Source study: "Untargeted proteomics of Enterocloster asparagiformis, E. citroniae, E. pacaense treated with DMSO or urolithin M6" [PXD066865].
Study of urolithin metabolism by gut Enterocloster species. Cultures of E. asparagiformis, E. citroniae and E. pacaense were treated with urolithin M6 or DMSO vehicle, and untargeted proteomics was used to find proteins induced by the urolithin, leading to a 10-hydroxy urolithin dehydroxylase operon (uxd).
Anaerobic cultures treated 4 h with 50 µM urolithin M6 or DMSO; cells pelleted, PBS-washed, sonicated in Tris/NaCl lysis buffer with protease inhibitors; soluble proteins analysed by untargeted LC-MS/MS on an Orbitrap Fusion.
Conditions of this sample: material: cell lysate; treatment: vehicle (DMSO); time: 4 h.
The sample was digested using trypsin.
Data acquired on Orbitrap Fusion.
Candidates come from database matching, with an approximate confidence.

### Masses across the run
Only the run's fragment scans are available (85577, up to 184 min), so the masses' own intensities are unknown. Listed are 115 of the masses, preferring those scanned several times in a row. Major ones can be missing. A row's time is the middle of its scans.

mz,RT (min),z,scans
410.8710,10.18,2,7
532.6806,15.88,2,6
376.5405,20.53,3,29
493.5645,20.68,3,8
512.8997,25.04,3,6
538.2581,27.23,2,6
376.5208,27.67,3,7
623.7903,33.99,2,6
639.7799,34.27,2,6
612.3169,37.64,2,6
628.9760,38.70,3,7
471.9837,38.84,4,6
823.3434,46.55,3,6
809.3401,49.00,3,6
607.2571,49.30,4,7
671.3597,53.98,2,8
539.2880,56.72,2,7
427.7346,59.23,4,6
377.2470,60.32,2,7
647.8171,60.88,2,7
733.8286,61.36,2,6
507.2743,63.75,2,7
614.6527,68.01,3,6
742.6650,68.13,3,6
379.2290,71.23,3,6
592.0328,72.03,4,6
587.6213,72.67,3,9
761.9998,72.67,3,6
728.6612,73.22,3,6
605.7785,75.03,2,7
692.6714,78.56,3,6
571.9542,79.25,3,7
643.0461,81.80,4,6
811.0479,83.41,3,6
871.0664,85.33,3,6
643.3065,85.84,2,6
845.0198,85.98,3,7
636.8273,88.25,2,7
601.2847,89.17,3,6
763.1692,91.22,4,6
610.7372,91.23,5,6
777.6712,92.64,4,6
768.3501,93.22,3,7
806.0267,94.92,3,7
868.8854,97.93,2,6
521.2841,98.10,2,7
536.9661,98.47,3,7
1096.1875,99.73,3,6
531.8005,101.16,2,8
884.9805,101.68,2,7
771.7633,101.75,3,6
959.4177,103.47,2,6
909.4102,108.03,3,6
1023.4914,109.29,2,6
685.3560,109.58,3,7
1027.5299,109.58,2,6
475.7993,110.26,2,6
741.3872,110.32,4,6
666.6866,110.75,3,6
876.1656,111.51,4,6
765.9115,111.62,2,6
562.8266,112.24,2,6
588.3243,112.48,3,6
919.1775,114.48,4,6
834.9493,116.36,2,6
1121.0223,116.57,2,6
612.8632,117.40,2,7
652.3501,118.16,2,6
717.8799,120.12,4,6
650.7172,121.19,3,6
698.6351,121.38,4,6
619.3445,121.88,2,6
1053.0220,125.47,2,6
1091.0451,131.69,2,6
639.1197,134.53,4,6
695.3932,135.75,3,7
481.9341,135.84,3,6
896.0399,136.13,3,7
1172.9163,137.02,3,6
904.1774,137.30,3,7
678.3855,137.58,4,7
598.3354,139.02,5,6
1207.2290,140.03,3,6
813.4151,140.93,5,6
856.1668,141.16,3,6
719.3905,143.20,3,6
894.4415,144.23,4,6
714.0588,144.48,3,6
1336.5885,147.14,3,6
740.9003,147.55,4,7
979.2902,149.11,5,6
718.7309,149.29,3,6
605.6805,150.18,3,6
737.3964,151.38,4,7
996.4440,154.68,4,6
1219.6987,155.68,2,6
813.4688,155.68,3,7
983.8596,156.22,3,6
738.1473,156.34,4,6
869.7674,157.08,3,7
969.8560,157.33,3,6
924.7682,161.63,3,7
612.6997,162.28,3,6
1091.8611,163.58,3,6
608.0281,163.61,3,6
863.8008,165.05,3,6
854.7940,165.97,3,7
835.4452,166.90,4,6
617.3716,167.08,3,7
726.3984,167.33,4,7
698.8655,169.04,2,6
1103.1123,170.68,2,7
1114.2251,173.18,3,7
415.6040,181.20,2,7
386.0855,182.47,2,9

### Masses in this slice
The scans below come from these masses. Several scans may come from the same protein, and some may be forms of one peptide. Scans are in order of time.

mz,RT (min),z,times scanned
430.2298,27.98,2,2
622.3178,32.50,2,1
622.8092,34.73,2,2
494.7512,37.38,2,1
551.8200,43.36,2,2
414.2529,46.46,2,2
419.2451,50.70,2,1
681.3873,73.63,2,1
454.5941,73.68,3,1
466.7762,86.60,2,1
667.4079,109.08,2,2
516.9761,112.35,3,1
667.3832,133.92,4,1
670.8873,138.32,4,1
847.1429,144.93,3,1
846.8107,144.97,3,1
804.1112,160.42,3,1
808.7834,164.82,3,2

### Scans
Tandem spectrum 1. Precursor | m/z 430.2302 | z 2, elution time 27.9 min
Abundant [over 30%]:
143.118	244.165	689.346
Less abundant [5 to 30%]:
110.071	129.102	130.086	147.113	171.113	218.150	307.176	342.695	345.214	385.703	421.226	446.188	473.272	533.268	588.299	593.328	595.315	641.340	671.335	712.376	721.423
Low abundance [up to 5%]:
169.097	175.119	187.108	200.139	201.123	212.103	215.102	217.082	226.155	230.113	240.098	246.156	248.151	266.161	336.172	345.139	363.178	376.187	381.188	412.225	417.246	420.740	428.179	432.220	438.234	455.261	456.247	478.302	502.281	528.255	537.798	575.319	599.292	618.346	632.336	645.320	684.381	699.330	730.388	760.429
Marked peaks:
  147.113 y1+ +K
  244.165 y2+ +P
  345.214 y3+ +T
  473.272 y4+ +Q
  588.299 y5+ +D
  689.346 y6+ +T
  171.113 b2+ +AV
  129.102 y1-H2O+
  130.086 y1-NH3+
  226.155 y2-H2O+
  455.261 y4-H2O+
  456.247 y4-NH3+
  671.335 y6-H2O+
  336.172 y6-H2O++
  385.703 y7-H2O++
  143.118 a2+
  421.226 prec-H2O++
  201.123 int VT
  212.103 int QT-H2O
  217.082 int TD
  230.113 int QT
  345.139 int TDQ
  446.188 int TDQT
Proposed peptides:
#1 AVTDQTPK	0.99
Protein: Uncharacterized protein (WMQ36_14560, A0ABV1D882, Enterocloster hominis)
Probably mixed in: HKDFLAK, 2+, precursor 429.74. Ions: y2+ 218.150, b2+ 266.161, b3+ 381.188, y4+ 478.302, b4+ 528.255, y5+ 593.328, b5+ 641.340, b6+ 712.376, y6+ 721.423

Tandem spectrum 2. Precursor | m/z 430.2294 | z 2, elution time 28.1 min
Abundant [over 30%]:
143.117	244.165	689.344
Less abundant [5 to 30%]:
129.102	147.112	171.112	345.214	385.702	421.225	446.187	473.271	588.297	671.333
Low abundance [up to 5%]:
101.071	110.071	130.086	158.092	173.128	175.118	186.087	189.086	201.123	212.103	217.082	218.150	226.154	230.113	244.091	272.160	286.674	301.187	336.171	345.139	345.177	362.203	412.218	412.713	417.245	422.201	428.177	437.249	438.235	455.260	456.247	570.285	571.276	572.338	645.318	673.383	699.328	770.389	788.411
Same precursor as scan 1 and at about the same time. Recurring here: scan 1's b2+, y1+, y2+, y3+, y4+, y5+ and y6+.
Marked peaks:
  147.112 y1+ +K
  244.165 y2+ +P
  345.214 y3+ +T
  473.271 y4+ +Q
  588.297 y5+ +D
  689.344 y6+ +T
  345.177 y6++
  788.411 y7+ +V
  171.112 b2+ +AV
  272.160 b3+ +T
  129.102 y1-H2O+
  130.086 y1-NH3+
  226.154 y2-H2O+
  455.260 y4-H2O+
  456.247 y4-NH3+
  570.285 y5-H2O+
  571.276 y5-NH3+
  671.333 y6-H2O+
  336.171 y6-H2O++
  385.702 y7-H2O++
  143.117 a2+
  421.225 prec-H2O++
  173.128 int VT-CO
  189.086 int TD-CO
  201.123 int VT
  212.103 int QT-H2O
  217.082 int TD
  230.113 int QT
  244.091 int DQ
  345.139 int TDQ
  446.187 int TDQT
  101.071 immonium Q
Proposed peptides:
#1 AVTDQTPK	0.99
Protein: Uncharacterized protein (WMQ36_14560, A0ABV1D882, Enterocloster hominis)

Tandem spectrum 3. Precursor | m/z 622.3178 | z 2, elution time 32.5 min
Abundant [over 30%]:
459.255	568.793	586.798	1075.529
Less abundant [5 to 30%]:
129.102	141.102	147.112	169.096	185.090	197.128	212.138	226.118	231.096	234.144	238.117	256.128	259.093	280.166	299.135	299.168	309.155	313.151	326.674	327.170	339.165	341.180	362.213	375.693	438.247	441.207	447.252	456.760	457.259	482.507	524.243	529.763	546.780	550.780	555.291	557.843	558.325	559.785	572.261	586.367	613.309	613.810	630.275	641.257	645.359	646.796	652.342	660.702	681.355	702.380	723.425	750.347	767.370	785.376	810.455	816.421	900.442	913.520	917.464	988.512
Marked peaks:
  147.112 y1+ +K
  234.144 y2+ +S
  459.255 y4+ +PQ
  558.325 y5+ +V
  645.359 y6+ +S
  702.380 y7+ +G
  816.421 y8+ +N
  917.464 y9+ +T
  988.512 y10+ +A
  1075.529 y11+ +S
  586.798 y12++ +P
  169.096 b2+ +AP
  256.128 b3+ +S
  327.170 b4+ +A
  785.376 b9+
  129.102 y1-H2O+
  900.442 y9-NH3+
  529.763 y11-NH3++
  238.117 b3-H2O+
  309.155 b4-H2O+
  524.243 b6-H2O+
  767.370 b9-H2O+
  141.102 a2+
  613.309 prec-H2O++
  613.810 prec-NH3++
  185.090 int PS
  197.128 int VP
  226.118 int PQ
  313.151 int PQS
  341.180 int GSVP
Proposed peptides:
#1 APSATNGSVPQSK	0.99
Protein: Ion-translocating oxidoreductase complex subunit E (rnfE, C0D2Y3, [Clostridium] asparagiforme)

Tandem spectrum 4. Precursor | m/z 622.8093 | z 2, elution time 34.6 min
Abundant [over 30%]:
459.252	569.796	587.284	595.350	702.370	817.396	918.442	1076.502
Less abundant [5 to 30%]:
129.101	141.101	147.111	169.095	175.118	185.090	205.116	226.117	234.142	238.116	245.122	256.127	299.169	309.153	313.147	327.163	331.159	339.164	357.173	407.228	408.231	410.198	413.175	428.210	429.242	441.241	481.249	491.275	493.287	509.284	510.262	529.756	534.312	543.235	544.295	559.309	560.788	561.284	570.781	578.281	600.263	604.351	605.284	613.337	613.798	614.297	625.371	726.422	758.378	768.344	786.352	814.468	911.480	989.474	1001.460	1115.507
Relative to scan 3, this peptide measures about 0.98 Da heavier. Recurring here: that scan's b2+, b3+, b4+, y1+, y2+, y4+ and y7+. Moved by the same mass: scan 3's b9+ to 786.352, y8+ to 817.396, y9+ to 918.442, y10+ to 989.474, y11+ to 1076.502.
Marked peaks:
  147.111 y1+ +K
  234.142 y2+ +S
  459.252 y4+ +PQ
  702.370 y7+ +GSV
  817.396 y8+ +N(deam)
  918.442 y9+ +T
  989.474 y10+ +A
  1076.502 y11+ +S
  587.284 y12++ +P
  169.095 b2+ +AP
  256.127 b3+ +S
  327.163 b4+ +A
  428.210 b5+ +T
  543.235 b6+ +N(deam)
  786.352 b9+ +GSV
  129.101 y1-H2O+
  441.241 y4-H2O+
  529.756 y11-H2O++
  578.281 y12-H2O++
  238.116 b3-H2O+
  309.153 b4-H2O+
  410.198 b5-H2O+
  768.344 b9-H2O+
  141.101 a2+
  299.169 a4+
  613.798 prec-H2O++
  185.090 int PS
  226.117 int PQ
  313.147 int PQS
  357.173 int PSAT
  614.297 prec-H2O++ iso1
Proposed peptides:
#1 APSATN(deam)GSVPQSK	0.99
Protein: Ion-translocating oxidoreductase complex subunit E (rnfE, C0D2Y3, [Clostridium] asparagiforme)

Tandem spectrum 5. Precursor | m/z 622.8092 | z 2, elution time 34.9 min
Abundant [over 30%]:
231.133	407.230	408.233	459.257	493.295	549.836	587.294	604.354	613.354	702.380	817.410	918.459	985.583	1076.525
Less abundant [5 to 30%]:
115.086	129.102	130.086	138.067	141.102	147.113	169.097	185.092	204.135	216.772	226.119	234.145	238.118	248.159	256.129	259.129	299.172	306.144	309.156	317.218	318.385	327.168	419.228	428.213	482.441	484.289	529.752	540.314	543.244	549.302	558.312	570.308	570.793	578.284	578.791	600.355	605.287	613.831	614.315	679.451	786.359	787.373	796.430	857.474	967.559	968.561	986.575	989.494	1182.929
Same precursor as scan 4 and at about the same time. The peaks in common include scan 4's y2+, y4+, y7+, y8+, y9+, y10+, y11+ and y12++.
Marked peaks:
  147.113 y1+ +K
  234.145 y2+ +S
  459.257 y4+ +PQ
  702.380 y7+ +GSV
  817.410 y8+ +N(deam)
  918.459 y9+ +T
  989.494 y10+ +A
  1076.525 y11+ +S
  587.294 y12++ +P
  169.097 b2+ +AP
  256.129 b3+ +S
  327.168 b4+ +A
  428.213 b5+ +T
  543.244 b6+ +N(deam)
  786.359 b9+ +GSV
  129.102 y1-H2O+
  130.086 y1-NH3+
  540.314 y5-H2O+
  529.752 y11-H2O++
  578.284 y12-H2O++
  238.118 b3-H2O+
  309.156 b4-H2O+
  141.102 a2+
  299.172 a4+
  185.092 int PS
  226.119 int PQ
Proposed peptides:
#1 APSATN(deam)GSVPQSK	0.99
Protein: Ion-translocating oxidoreductase complex subunit E (rnfE, C0D2Y3, [Clostridium] asparagiforme)

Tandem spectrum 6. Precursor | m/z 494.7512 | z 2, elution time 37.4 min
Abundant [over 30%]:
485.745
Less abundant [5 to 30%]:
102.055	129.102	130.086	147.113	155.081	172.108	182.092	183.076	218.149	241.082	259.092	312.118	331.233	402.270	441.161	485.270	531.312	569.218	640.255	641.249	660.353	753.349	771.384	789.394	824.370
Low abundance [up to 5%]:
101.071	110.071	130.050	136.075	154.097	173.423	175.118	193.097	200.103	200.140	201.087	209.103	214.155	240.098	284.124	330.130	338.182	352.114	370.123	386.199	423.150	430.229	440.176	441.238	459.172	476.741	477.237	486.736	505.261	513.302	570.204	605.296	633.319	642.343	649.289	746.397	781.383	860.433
Marked peaks:
  147.113 y1+ +K
  218.149 y2+ +A
  331.233 y3+ +L
  402.270 y4+ +A
  531.312 y5+ +E
  660.353 y6+ +E
  789.394 y7+ +E
  860.433 y8+ +A
  200.103 b2+ +QA
  129.102 y1-H2O+
  130.086 y1-NH3+
  200.140 y2-H2O+
  513.302 y5-H2O+
  642.343 y6-H2O+
  771.384 y7-H2O+
  386.199 y7-H2O++
  182.092 b2-H2O+
  183.076 b2-NH3+
  312.118 b3-NH3+
  440.176 b4-H2O+
  441.161 b4-NH3+
  569.218 b5-H2O+
  570.204 b5-NH3+
  640.255 b6-H2O+
  824.370 b8-H2O+
  101.071 a1+
  172.108 a2+
  485.745 prec-H2O++
  201.087 int AE
  241.082 int EE-H2O
  259.092 int EE
  330.130 int AEE
  459.172 int AEEE
  102.055 immonium E
Proposed peptides:
#1 QAEEEALAK	0.99
Protein: Ion-translocating oxidoreductase complex subunit E (rnfE, C0D2Y3, [Clostridium] asparagiforme)

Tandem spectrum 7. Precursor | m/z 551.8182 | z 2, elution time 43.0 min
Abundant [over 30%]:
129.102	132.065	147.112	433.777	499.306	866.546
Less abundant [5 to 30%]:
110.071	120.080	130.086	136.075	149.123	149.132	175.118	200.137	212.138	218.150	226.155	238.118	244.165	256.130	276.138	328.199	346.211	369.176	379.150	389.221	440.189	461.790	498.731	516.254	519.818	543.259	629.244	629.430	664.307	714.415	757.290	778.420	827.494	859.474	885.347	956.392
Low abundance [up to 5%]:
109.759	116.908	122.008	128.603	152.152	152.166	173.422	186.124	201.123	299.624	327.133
Marked peaks:
  147.112 y1+ +K
  244.165 y2+ +P
  714.415 y7+
  827.494 y8+ +I
  276.138 b2+ +M(ox)K
  389.221 b3+ +I
  859.474 b8+
  129.102 y1-H2O+
  130.086 y1-NH3+
  226.155 y2-H2O+
  212.138 b2-CH4SO+
  519.818 prec-CH4SO++
Proposed peptides:
#1 M(ox)KITQAGLPK	0.35
#2 M(ox)KLTQAGLPK	0.35
#3 something else	0.30
These differ only by I and L, which have the same mass.
Protein: Uncharacterized protein (WMQ36_14560, A0ABV1D882, Enterocloster hominis), if the peptide is right

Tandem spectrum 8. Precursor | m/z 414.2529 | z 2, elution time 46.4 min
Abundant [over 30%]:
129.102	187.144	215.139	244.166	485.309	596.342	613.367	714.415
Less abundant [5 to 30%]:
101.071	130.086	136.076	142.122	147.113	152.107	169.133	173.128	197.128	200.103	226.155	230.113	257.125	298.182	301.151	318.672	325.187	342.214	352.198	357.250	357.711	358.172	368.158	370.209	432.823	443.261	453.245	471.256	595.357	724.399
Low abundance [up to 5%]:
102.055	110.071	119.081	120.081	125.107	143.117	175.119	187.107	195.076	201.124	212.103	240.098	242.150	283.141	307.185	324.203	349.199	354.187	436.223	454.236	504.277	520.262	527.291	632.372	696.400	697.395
Marked peaks:
  147.113 y1+ +K
  244.166 y2+ +P
  357.250 y3+ +L
  485.309 y5+ +AG
  613.367 y6+ +Q
  307.185 y6++
  714.415 y7+ +T
  357.711 y7++
  215.139 b2+ +LT
  471.256 b5+ +QAG
  129.102 y1-H2O+
  130.086 y1-NH3+
  226.155 y2-H2O+
  596.342 y6-NH3+
  696.400 y7-H2O+
  697.395 y7-NH3+
  349.199 y7-NH3++
  197.128 b2-H2O+
  325.187 b3-H2O+
  453.245 b5-H2O+
  187.144 a2+
  443.261 a5+
  200.103 int QA
  212.103 int TQ-H2O
  230.113 int TQ
  242.150 int AGL
  257.125 int QAG
  283.141 int TQA-H2O
  301.151 int TQA
  358.172 int TQAG
  370.209 int QAGL
  101.071 immonium Q
Proposed peptides:
#1 LTQAGLPK	0.70
#2 ITQAGLPK	0.30
These differ only by I and L, which have the same mass.
Protein: Uncharacterized protein (WMQ36_14560, A0ABV1D882, Enterocloster hominis)

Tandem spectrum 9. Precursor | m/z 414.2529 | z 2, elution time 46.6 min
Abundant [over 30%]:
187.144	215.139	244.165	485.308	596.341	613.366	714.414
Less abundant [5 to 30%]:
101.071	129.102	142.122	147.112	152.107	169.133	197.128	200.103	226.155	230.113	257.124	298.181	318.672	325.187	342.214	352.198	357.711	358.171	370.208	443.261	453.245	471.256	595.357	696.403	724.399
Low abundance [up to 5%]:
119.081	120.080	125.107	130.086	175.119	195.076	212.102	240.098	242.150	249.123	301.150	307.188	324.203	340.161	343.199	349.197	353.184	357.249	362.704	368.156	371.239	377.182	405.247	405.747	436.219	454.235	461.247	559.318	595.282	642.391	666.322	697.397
Marked peaks:
  147.112 y1+ +K
  244.165 y2+ +P
  357.249 y3+ +L
  485.308 y5+ +AG
  613.366 y6+ +Q
  307.188 y6++
  714.414 y7+ +T
  357.711 y7++
  215.139 b2+ +LT
  343.199 b3+ +Q
  471.256 b5+ +AG
  129.102 y1-H2O+
  130.086 y1-NH3+
  226.155 y2-H2O+
  596.341 y6-NH3+
  696.403 y7-H2O+
  349.197 y7-NH3++
  197.128 b2-H2O+
  325.187 b3-H2O+
  453.245 b5-H2O+
  187.144 a2+
  443.261 a5+
  405.247 prec-H2O++
  200.103 int QA
  212.102 int TQ-H2O
  230.113 int TQ
  242.150 int AGL
  257.124 int QAG
  301.150 int TQA
  358.171 int TQAG
  370.208 int QAGL
  101.071 immonium Q
Proposed peptides:
#1 LTQAGLPK	0.70
#2 ITQAGLPK	0.30
These differ only by I and L, which have the same mass.
Protein: Uncharacterized protein (WMQ36_14560, A0ABV1D882, Enterocloster hominis)

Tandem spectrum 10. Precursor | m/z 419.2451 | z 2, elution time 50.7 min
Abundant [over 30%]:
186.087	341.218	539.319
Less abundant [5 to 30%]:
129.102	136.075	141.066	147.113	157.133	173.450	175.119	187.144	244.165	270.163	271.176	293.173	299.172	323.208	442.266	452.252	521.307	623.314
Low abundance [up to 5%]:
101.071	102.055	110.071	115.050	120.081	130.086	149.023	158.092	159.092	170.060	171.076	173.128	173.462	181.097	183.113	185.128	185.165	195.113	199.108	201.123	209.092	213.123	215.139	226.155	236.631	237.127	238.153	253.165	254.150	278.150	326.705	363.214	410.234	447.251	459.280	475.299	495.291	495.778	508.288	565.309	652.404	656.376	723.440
Marked peaks:
  147.113 y1+ +K
  244.165 y2+ +P
  341.218 y3+ +P
  442.266 y4+ +T
  539.319 y5+ +P
  270.163 y5++
  652.404 y6+ +I
  326.705 y6++
  723.440 y7+ +A
  115.050 b2+ +GG
  186.087 b3+ +A
  299.172 b4+ +I
  129.102 y1-H2O+
  130.086 y1-NH3+
  226.155 y2-H2O+
  323.208 y3-H2O+
  213.123 y4-NH3++
  521.307 y5-H2O+
  158.092 a3+
  271.176 a4+
  157.133 int AI-CO
  181.097 int PT-H2O
  185.128 int AI
  195.113 int PP
  199.108 int PT
Proposed peptides:
#1 GGAIPTPPK	0.99
Protein: Uncharacterized protein (WMQ36_14560, A0ABV1D882, Enterocloster hominis)

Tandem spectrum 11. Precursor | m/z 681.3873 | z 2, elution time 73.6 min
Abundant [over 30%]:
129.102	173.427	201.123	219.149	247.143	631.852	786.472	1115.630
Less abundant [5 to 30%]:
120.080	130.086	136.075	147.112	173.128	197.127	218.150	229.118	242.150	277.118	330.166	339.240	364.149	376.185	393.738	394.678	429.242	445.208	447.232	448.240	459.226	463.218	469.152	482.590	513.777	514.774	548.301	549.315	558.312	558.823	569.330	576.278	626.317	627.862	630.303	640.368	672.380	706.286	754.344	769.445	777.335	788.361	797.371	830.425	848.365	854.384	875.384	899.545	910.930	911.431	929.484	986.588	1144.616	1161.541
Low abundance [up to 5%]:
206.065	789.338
Marked peaks:
  147.112 y1+ +K
  218.150 y2+ +A
  448.240 y4+ +TE
  786.472 y7+ +PIK
  393.738 y7++
  899.545 y8+ +L
  986.588 y9+ +S
  1115.630 y10+ +E
  558.312 y10++
  631.852 y11++ +F
  247.143 b2+ +VF
  376.185 b3+ +E
  463.218 b4+ +S
  1144.616 b10+
  129.102 y1-H2O+
  130.086 y1-NH3+
  201.123 y2-NH3+
  330.166 y3-NH3+
  769.445 y7-NH3+
  549.315 y10-H2O++
  445.208 b4-H2O+
  219.149 a2+
  672.380 prec-H2O++
  277.118 int FE
  339.240 int PIK
  364.149 int FES
  569.330 int PIKTE
  640.368 int PIKTEA
  120.080 immonium F
Proposed peptides:
#1 VFESLPIKTEAK	0.99
Protein: Uncharacterized protein (WMQ36_14560, A0ABV1D882, Enterocloster hominis)

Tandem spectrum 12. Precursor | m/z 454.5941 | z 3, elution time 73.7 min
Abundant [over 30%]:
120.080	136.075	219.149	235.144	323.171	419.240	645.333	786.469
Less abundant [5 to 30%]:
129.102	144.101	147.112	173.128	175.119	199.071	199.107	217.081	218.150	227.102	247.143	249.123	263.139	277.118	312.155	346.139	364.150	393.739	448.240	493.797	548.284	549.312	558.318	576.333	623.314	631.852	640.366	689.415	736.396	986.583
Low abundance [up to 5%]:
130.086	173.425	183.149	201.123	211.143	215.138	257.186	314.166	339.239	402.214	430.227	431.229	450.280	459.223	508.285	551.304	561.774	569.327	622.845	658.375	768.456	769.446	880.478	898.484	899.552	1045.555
Same neutral mass as scan 11, in a different charge state and at about the same time. Shared peaks include scan 11's y2+, y4+, y7+, y7++, y8+, y9+, y10++ and y11++.
Marked peaks:
  147.112 y1+ +K
  218.150 y2+ +A
  448.240 y4+ +TE
  576.333 y5+ +K
  689.415 y6+ +I
  786.469 y7+ +P
  393.739 y7++
  899.552 y8+ +L
  450.280 y8++
  986.583 y9+ +S
  493.797 y9++
  558.318 y10++ +E
  631.852 y11++ +F
  247.143 b2+ +VF
  129.102 y1-H2O+
  130.086 y1-NH3+
  201.123 y2-NH3+
  430.227 y4-H2O+
  768.456 y7-H2O+
  769.446 y7-NH3+
  549.312 y10-H2O++
  622.845 y11-H2O++
  219.149 a2+
  339.239 int PIK
  346.139 int FES-H2O
  364.150 int FES
  569.327 int PIKTE
  640.366 int PIKTEA
  120.080 immonium F
Proposed peptides:
#1 VFESLPIKTEAK	0.99
Protein: Uncharacterized protein (WMQ36_14560, A0ABV1D882, Enterocloster hominis)

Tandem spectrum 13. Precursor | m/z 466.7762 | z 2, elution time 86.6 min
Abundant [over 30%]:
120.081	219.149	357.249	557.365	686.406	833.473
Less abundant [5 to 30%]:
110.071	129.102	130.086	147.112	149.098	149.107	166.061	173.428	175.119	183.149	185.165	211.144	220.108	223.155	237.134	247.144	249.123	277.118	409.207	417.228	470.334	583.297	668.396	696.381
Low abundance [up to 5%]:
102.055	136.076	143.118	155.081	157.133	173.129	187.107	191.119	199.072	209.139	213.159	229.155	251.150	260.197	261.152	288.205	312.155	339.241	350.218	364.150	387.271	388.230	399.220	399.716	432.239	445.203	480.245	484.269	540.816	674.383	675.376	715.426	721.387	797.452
Against scan 11, this peptide measures about 429.22 Da lighter. Recurring here: scan 11's b2+ and y1+. Moved by the same mass: that scan's y7+ to 357.249 (y3+ here), y8+ to 470.334 (y4+ here), y9+ to 557.365 (y5+ here), y10+ to 686.406 (y6+ here).
Marked peaks:
  147.112 y1+ +K
  260.197 y2+ +I
  357.249 y3+ +P
  470.334 y4+ +L
  557.365 y5+ +S
  686.406 y6+ +E
  833.473 y7+ +F
  247.144 b2+ +VF
  129.102 y1-H2O+
  130.086 y1-NH3+
  339.241 y3-H2O+
  668.396 y6-H2O+
  445.203 b4-H2O+
  219.149 a2+
  183.149 int LP-CO
  211.144 int LP
  249.123 int FE-CO
  277.118 int FE
  364.150 int FES
  102.055 immonium E
  120.081 immonium F
Proposed peptides:
#1 VFESLPIK	0.99
Protein: Uncharacterized protein (WMQ36_14560, A0ABV1D882, Enterocloster hominis)

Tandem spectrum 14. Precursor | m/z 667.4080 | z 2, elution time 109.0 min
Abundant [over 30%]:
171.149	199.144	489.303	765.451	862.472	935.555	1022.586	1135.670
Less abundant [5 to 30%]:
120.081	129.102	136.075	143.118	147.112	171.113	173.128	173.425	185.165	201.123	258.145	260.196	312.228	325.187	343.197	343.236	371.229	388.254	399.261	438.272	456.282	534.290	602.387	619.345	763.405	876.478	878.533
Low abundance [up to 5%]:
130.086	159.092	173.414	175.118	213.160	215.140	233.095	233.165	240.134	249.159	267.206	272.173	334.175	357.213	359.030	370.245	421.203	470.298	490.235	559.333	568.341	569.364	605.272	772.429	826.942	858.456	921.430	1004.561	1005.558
Marked peaks:
  147.112 y1+ +K
  260.196 y2+ +I
  388.254 y3+ +Q
  489.303 y4+ +T
  602.387 y5+ +I
  765.451 y6+ +Y
  878.533 y7+ +I
  935.555 y8+ +G
  1022.586 y9+ +S
  1135.670 y10+ +I
  568.341 y10++
  199.144 b2+ +VV
  312.228 b3+ +I
  399.261 b4+ +S
  456.282 b5+ +G
  569.364 b6+ +I
  129.102 y1-H2O+
  130.086 y1-NH3+
  370.245 y3-H2O+
  371.229 y3-NH3+
  1005.558 y9-NH3+
  559.333 y10-H2O++
  438.272 b5-H2O+
  171.149 a2+
  143.118 int GI-CO
  171.113 int GI
  173.128 int IS-CO
  185.165 int VI-CO
  201.123 int IS
  213.160 int VI
  215.140 int IT
  240.134 int ISG-H2O
  258.145 int ISG
  325.187 int ITQ-H2O
  334.175 int GIY
  343.197 int ITQ
  357.213 int VISG
  136.075 immonium Y
Proposed peptides:
#1 VVISGIYITQIK	0.99
Protein: Uncharacterized protein (WMQ36_14560, A0ABV1D882, Enterocloster hominis)

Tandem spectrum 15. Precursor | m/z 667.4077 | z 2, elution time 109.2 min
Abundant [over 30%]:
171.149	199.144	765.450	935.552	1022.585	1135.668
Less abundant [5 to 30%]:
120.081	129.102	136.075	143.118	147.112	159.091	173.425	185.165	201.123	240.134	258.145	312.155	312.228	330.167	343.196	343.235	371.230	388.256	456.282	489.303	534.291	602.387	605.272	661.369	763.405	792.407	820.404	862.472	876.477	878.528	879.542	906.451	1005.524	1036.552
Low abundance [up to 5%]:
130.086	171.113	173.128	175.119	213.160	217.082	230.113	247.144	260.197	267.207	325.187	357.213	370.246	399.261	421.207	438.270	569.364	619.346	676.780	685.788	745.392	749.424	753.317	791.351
The same precursor as scan 14 and at about the same time. The peaks in common include that scan's y3+, y4+, y5+, y6+, y7+, y8+, y9+ and y10+.
Marked peaks:
  147.112 y1+ +K
  260.197 y2+ +I
  388.256 y3+ +Q
  489.303 y4+ +T
  602.387 y5+ +I
  765.450 y6+ +Y
  878.528 y7+ +I
  935.552 y8+ +G
  1022.585 y9+ +S
  1135.668 y10+ +I
  199.144 b2+ +VV
  312.228 b3+ +I
  399.261 b4+ +S
  456.282 b5+ +G
  569.364 b6+ +I
  129.102 y1-H2O+
  130.086 y1-NH3+
  370.246 y3-H2O+
  371.230 y3-NH3+
  438.270 b5-H2O+
  171.149 a2+
  143.118 int GI-CO
  171.113 int GI
  173.128 int IS-CO
  185.165 int VI-CO
  201.123 int IS
  213.160 int VI
  230.113 int TQ
  240.134 int ISG-H2O
  258.145 int ISG
  325.187 int ITQ-H2O
  343.196 int ITQ
  357.213 int VISG
  421.207 int SGIY
  136.075 immonium Y
Proposed peptides:
#1 VVISGIYITQIK	0.99
Protein: Uncharacterized protein (WMQ36_14560, A0ABV1D882, Enterocloster hominis)

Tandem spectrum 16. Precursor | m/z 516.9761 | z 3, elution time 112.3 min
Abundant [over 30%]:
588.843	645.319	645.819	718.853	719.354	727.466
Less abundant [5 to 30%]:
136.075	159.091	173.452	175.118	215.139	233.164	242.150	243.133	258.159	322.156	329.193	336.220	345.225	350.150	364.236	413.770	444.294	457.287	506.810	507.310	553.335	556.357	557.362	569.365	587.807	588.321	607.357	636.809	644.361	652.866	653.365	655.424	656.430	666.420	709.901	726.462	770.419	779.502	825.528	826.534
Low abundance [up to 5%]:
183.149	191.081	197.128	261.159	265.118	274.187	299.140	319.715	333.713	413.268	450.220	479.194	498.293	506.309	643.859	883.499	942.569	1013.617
Marked peaks:
  175.118 y1+ +R
  274.187 y2+ +V
  345.225 y3+ +A
  444.294 y4+ +V
  607.357 y5+ +Y
  770.419 y6+ +Y
  883.499 y7+ +I
  569.365 b5+
  666.420 b6+ +P
  333.713 b6++
  779.502 b7+ +I
  942.569 b8+ +Y
  652.866 y11-NH3++
  136.075 immonium Y
Proposed peptides:
#1 VKDLLPIYYVAVR	0.99
Protein: DGQHR domain protein (CLOSTASPAR_02387, C0CZG0, [Clostridium] asparagiforme)
Probably mixed in: GALEYWVAVVKPGR, 3+, precursor 515.62. Ions: b3+ 242.150, y3+ 329.193, y4+ 457.287, y5+ 556.357, y6+ 655.424, y7+ 726.462, y8+ 825.528

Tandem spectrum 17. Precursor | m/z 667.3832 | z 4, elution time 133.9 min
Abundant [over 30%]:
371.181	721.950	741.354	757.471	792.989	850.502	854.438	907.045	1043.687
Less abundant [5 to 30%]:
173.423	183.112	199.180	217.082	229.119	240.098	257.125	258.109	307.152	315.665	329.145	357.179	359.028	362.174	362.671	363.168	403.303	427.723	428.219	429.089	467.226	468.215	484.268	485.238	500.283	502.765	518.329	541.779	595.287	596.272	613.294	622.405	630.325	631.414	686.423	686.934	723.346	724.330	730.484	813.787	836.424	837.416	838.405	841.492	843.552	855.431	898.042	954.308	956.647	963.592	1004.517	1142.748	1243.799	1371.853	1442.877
Marked peaks:
  403.303 y3+ +KKK
  518.329 y4+ +D
  631.414 y5+ +I
  730.484 y6+ +V
  956.647 y8+ +IL
  1043.687 y9+ +S
  1142.748 y10+ +V
  1243.799 y11+ +T
  622.405 y11++
  1371.853 y12+ +Q
  721.950 y13++ +A
  757.471 y14++ +A
  792.989 y15++ +A
  850.502 y16++ +D
  907.045 y17++ +L
  963.592 y18++ +L
  357.179 b3+ +QVE
  485.238 b4+ +Q
  613.294 b5+ +Q
  741.354 b6+ +Q
  854.438 b7+ +L
  841.492 y16-H2O++
  898.042 y17-H2O++
  467.226 b4-H2O+
  468.215 b4-NH3+
  595.287 b5-H2O+
  596.272 b5-NH3+
  723.346 b6-H2O+
  724.330 b6-NH3+
  836.424 b7-H2O+
  837.416 b7-NH3+
  229.119 int VE
  240.098 int EQ-H2O
  257.125 int QQ
  258.109 int EQ
  329.145 int DAAA
Proposed peptides:
#1 QVEQQQLLDAAAQTVSILVIDKKK	0.95
Protein: Uncharacterized protein (WMQ36_14560, A0ABV1D882, Enterocloster hominis)

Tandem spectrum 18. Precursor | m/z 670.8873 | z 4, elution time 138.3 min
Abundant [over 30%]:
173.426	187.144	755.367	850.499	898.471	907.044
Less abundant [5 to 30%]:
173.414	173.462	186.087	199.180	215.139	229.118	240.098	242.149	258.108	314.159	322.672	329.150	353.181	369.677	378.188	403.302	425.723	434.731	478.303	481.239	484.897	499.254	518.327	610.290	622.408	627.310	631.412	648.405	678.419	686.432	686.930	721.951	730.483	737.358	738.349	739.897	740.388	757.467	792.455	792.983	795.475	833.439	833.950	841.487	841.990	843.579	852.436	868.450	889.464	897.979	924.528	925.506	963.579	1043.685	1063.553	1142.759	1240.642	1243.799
Marked peaks:
  403.302 y3+ +KKK
  518.327 y4+ +D
  631.412 y5+ +I
  730.483 y6+ +V
  843.579 y7+ +L
  1043.685 y9+ +SI
  1142.759 y10+ +V
  1243.799 y11+ +T
  622.408 y11++
  686.432 y12++ +Q
  721.951 y13++ +A
  757.467 y14++ +A
  792.983 y15++ +A
  850.499 y16++ +D
  907.044 y17++ +I
  963.579 y18++ +L
  242.149 b2+ +QL
  499.254 b4+ +EQ
  627.310 b5+ +Q
  755.367 b6+ +Q
  868.450 b7+ +L
  841.487 y16-H2O++
  841.990 y16-NH3++
  353.181 b3-H2O+
  481.239 b4-H2O+
  610.290 b5-NH3+
  737.358 b6-H2O+
  738.349 b6-NH3+
  229.118 int ID
  240.098 int EQ-H2O
  258.108 int EQ
  686.930 y12++ iso1
Proposed peptides:
#1 QLEQQQLIDAAAQTVSILVIDKKK	0.99
Protein: a variant or close relative of Uncharacterized protein (WMQ36_14560, A0ABV1D882, Enterocloster hominis)

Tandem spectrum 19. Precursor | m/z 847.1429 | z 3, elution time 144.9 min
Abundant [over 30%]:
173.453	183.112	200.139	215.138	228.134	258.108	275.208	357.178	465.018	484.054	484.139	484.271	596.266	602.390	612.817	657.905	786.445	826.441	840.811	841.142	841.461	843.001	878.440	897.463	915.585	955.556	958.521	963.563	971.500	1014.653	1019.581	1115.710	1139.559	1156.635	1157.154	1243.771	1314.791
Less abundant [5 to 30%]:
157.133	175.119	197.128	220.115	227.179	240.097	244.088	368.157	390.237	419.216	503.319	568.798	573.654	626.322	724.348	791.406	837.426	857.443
Marked peaks:
  275.208 y2+ +KK
  390.237 y3+ +D
  503.319 y4+ +I
  602.390 y5+ +V
  915.585 y8+ +SIL
  1014.653 y9+ +V
  1115.710 y10+ +T
  1243.771 y11+ +Q
  1314.791 y12+ +A
  657.905 y12++
  786.445 y15++ +DAA
  843.001 y16++ +L
  963.563 y18++ +QL
  228.134 b2+ +QV
  357.178 b3+ +E
  596.266 b5-NH3+
  837.426 b7-NH3+
  200.139 a2+
  840.811 prec-H2O+++
  841.142 prec-NH3+++
  240.097 int EQ-H2O
  258.108 int EQ
Proposed peptides:
#1 QVEQQQLLDAAAQTVSILVIDKK via the M+1 peak	0.99
Protein: Uncharacterized protein (WMQ36_14560, A0ABV1D882, Enterocloster hominis)

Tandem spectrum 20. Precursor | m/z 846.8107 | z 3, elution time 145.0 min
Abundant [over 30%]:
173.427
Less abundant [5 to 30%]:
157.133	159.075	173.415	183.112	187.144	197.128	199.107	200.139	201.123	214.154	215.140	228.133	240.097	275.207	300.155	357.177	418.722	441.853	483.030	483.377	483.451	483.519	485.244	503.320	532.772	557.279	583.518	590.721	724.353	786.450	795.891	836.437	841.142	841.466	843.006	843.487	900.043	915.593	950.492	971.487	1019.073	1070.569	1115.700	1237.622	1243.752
Against scan 17, the neutral mass is about 128.09 Da lighter. The peaks in common include that scan's b3+ and b4+. Shifted by that mass: that scan's y3+ to 275.207 (y2+ here), y5+ to 503.320 (y4+ here), y9+ to 915.593 (y8+ here), y11+ to 1115.700 (y10+ here), y12+ to 1243.752 (y11+ here).
Marked peaks:
  275.207 y2+ +KK
  503.320 y4+ +ID
  915.593 y8+
  1115.700 y10+ +TV
  1243.752 y11+ +Q
  786.450 y15++
  843.006 y16++ +L
  228.133 b2+ +QV
  357.177 b3+ +E
  485.244 b4+ +Q
  1019.073 y19-NH3++
  836.437 b7-H2O+
  950.492 b8-NH3+
  200.139 a2+
  841.142 prec-NH3+++
  300.155 int LDA
Proposed peptides:
#1 QVEQQQLLDAAAQTVSILVIDKK	0.90
Protein: Uncharacterized protein (WMQ36_14560, A0ABV1D882, Enterocloster hominis)

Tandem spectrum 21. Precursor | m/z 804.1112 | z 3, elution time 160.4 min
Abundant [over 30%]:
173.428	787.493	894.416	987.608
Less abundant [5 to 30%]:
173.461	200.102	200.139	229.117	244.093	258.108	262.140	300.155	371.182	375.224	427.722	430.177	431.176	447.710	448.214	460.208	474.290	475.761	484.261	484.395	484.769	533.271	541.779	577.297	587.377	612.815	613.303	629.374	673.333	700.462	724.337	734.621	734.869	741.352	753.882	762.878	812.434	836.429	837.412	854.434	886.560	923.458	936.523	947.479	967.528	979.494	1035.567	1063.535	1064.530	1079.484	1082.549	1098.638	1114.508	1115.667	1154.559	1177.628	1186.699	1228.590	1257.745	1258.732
Relative to scan 20, the neutral mass is about 128.10 Da lighter. Moved by the same mass: that scan's y4+ to 375.224 (y3+ here), y8+ to 787.493 (y7+ here), y10+ to 987.608 (y9+ here), y11+ to 1115.667 (y10+ here).
Marked peaks:
  262.140 y2+ +DK
  375.224 y3+ +I
  474.290 y4+ +V
  587.377 y5+ +L
  700.462 y6+ +I
  787.493 y7+ +S
  886.560 y8+ +V
  987.608 y9+ +T
  1115.667 y10+ +Q
  1186.699 y11+ +A
  1257.745 y12+ +A
  629.374 y12++
  741.352 b6+
  854.434 b7+ +L
  967.528 b8+ +L
  1082.549 b9+ +D
  1098.638 y10-NH3+
  836.429 b7-H2O+
  837.412 b7-NH3+
  1064.530 b9-H2O+
  200.139 a2+
  200.102 int AQ
  229.117 int VE
  258.108 int EQ
  300.155 int LDA
Proposed peptides:
#1 QVEQQQLLDAAAQTVSILVIDK	0.99
Protein: Uncharacterized protein (WMQ36_14560, A0ABV1D882, Enterocloster hominis)

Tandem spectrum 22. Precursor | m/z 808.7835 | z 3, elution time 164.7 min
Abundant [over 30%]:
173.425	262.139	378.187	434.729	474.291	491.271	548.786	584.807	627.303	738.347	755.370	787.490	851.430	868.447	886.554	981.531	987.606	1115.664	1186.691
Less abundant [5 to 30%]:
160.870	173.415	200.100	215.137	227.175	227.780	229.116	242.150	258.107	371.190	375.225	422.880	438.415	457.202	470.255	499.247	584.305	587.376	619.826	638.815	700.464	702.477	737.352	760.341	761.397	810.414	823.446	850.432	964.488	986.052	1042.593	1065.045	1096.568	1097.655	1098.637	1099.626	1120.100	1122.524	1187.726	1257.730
Against scan 18, this peptide measures about 256.19 Da lighter. The peaks in common include that scan's b2+, b4+, b5+, b6+ and b7+. Shifted by that mass: scan 18's y4+ to 262.139 (y2+ here), y5+ to 375.225 (y3+ here), y6+ to 474.291 (y4+ here), y7+ to 587.376 (y5+ here), y9+ to 787.490 (y7+ here).
Marked peaks:
  262.139 y2+ +DK
  375.225 y3+ +I
  474.291 y4+ +V
  587.376 y5+ +L
  700.464 y6+ +I
  787.490 y7+ +S
  886.554 y8+ +V
  987.606 y9+ +T
  1115.664 y10+ +Q
  1186.691 y11+ +A
  1257.730 y12+ +A
  242.150 b2+ +QL
  371.190 b3+ +E
  499.247 b4+ +Q
  627.303 b5+ +Q
  755.370 b6+ +Q
  868.447 b7+ +L
  981.531 b8+ +I
  1096.568 b9+ +D
  1097.655 y10-H2O+
  1098.637 y10-NH3+
  737.352 b6-H2O+
  738.347 b6-NH3+
  850.432 b7-H2O+
  851.430 b7-NH3+
  227.175 int LI
  229.116 int ID
  258.107 int EQ
Proposed peptides:
#1 QLEQQQLIDAAAQTVSILVIDK	0.99
Protein: a variant or close relative of Uncharacterized protein (WMQ36_14560, A0ABV1D882, Enterocloster hominis)

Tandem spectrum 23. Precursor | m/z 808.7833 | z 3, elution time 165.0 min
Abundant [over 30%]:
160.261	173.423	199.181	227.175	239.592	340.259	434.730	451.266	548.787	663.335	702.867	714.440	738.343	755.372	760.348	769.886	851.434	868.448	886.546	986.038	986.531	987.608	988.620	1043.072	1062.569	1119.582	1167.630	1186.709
The same precursor as scan 22 and at about the same time. The peaks in common include scan 22's b6+, b7+, y8+, y9+ and y11+.
Marked peaks:
  886.546 y8+
  987.608 y9+ +T
  1186.709 y11+ +AQ
  755.372 b6+
  868.448 b7+ +L
  738.343 b6-NH3+
  851.434 b7-NH3+
Proposed peptides:
#1 QLEQQQLIDAAAQTVSILVIDK	0.60
#2 something else	0.40
Protein: a variant or close relative of Uncharacterized protein (WMQ36_14560, A0ABV1D882, Enterocloster hominis), if the peptide is right

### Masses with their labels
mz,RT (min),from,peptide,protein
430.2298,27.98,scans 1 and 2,AVTDQTPK,Uncharacterized protein (A0ABV1D882)
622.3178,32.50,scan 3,APSATNGSVPQSK,rnfE
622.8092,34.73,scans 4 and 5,APSATN(deam)GSVPQSK,rnfE
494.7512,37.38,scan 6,QAEEEALAK,rnfE
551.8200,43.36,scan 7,M(ox)KITQAGLPK (only a guess),"Uncharacterized protein (A0ABV1D882), if the peptide is right"
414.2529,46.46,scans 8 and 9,LTQAGLPK (I or L uncertain),Uncharacterized protein (A0ABV1D882)
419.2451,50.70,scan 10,GGAIPTPPK,Uncharacterized protein (A0ABV1D882)
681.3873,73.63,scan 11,VFESLPIKTEAK,Uncharacterized protein (A0ABV1D882)
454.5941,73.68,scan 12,VFESLPIKTEAK,Uncharacterized protein (A0ABV1D882)
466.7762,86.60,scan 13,VFESLPIK,Uncharacterized protein (A0ABV1D882)
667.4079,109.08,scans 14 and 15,VVISGIYITQIK,Uncharacterized protein (A0ABV1D882)
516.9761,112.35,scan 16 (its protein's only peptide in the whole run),VKDLLPIYYVAVR,DGQHR domain protein (C0CZG0) (rests on one peptide)
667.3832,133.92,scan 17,QVEQQQLLDAAAQTVSILVIDKKK,Uncharacterized protein (A0ABV1D882)
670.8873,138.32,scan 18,QLEQQQLIDAAAQTVSILVIDKKK,a variant or close relative of Uncharacterized protein (A0ABV1D882)
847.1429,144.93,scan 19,QVEQQQLLDAAAQTVSILVIDKK via the M+1 peak,Uncharacterized protein (A0ABV1D882)
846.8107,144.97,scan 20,QVEQQQLLDAAAQTVSILVIDKK,Uncharacterized protein (A0ABV1D882)
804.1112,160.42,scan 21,QVEQQQLLDAAAQTVSILVIDK,Uncharacterized protein (A0ABV1D882)
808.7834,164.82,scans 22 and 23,QLEQQQLIDAAAQTVSILVIDK,a variant or close relative of Uncharacterized protein (A0ABV1D882)

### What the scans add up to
- Scans 1, 2, 8, 9, 10, 11, 12, 13, 14, 15, 17, 18, 19, 20, 21 and 22: 11 peptides of Uncharacterized protein (WMQ36_14560, A0ABV1D882, Enterocloster hominis) or of its close relatives. Scans 7 and 23 may belong here too.
- Scans 3, 4, 5 and 6: 2 peptides of Ion-translocating oxidoreductase complex subunit E (rnfE, C0D2Y3, [Clostridium] asparagiforme). These scans cover residues 194-206 and 234-242 of its 263 residues.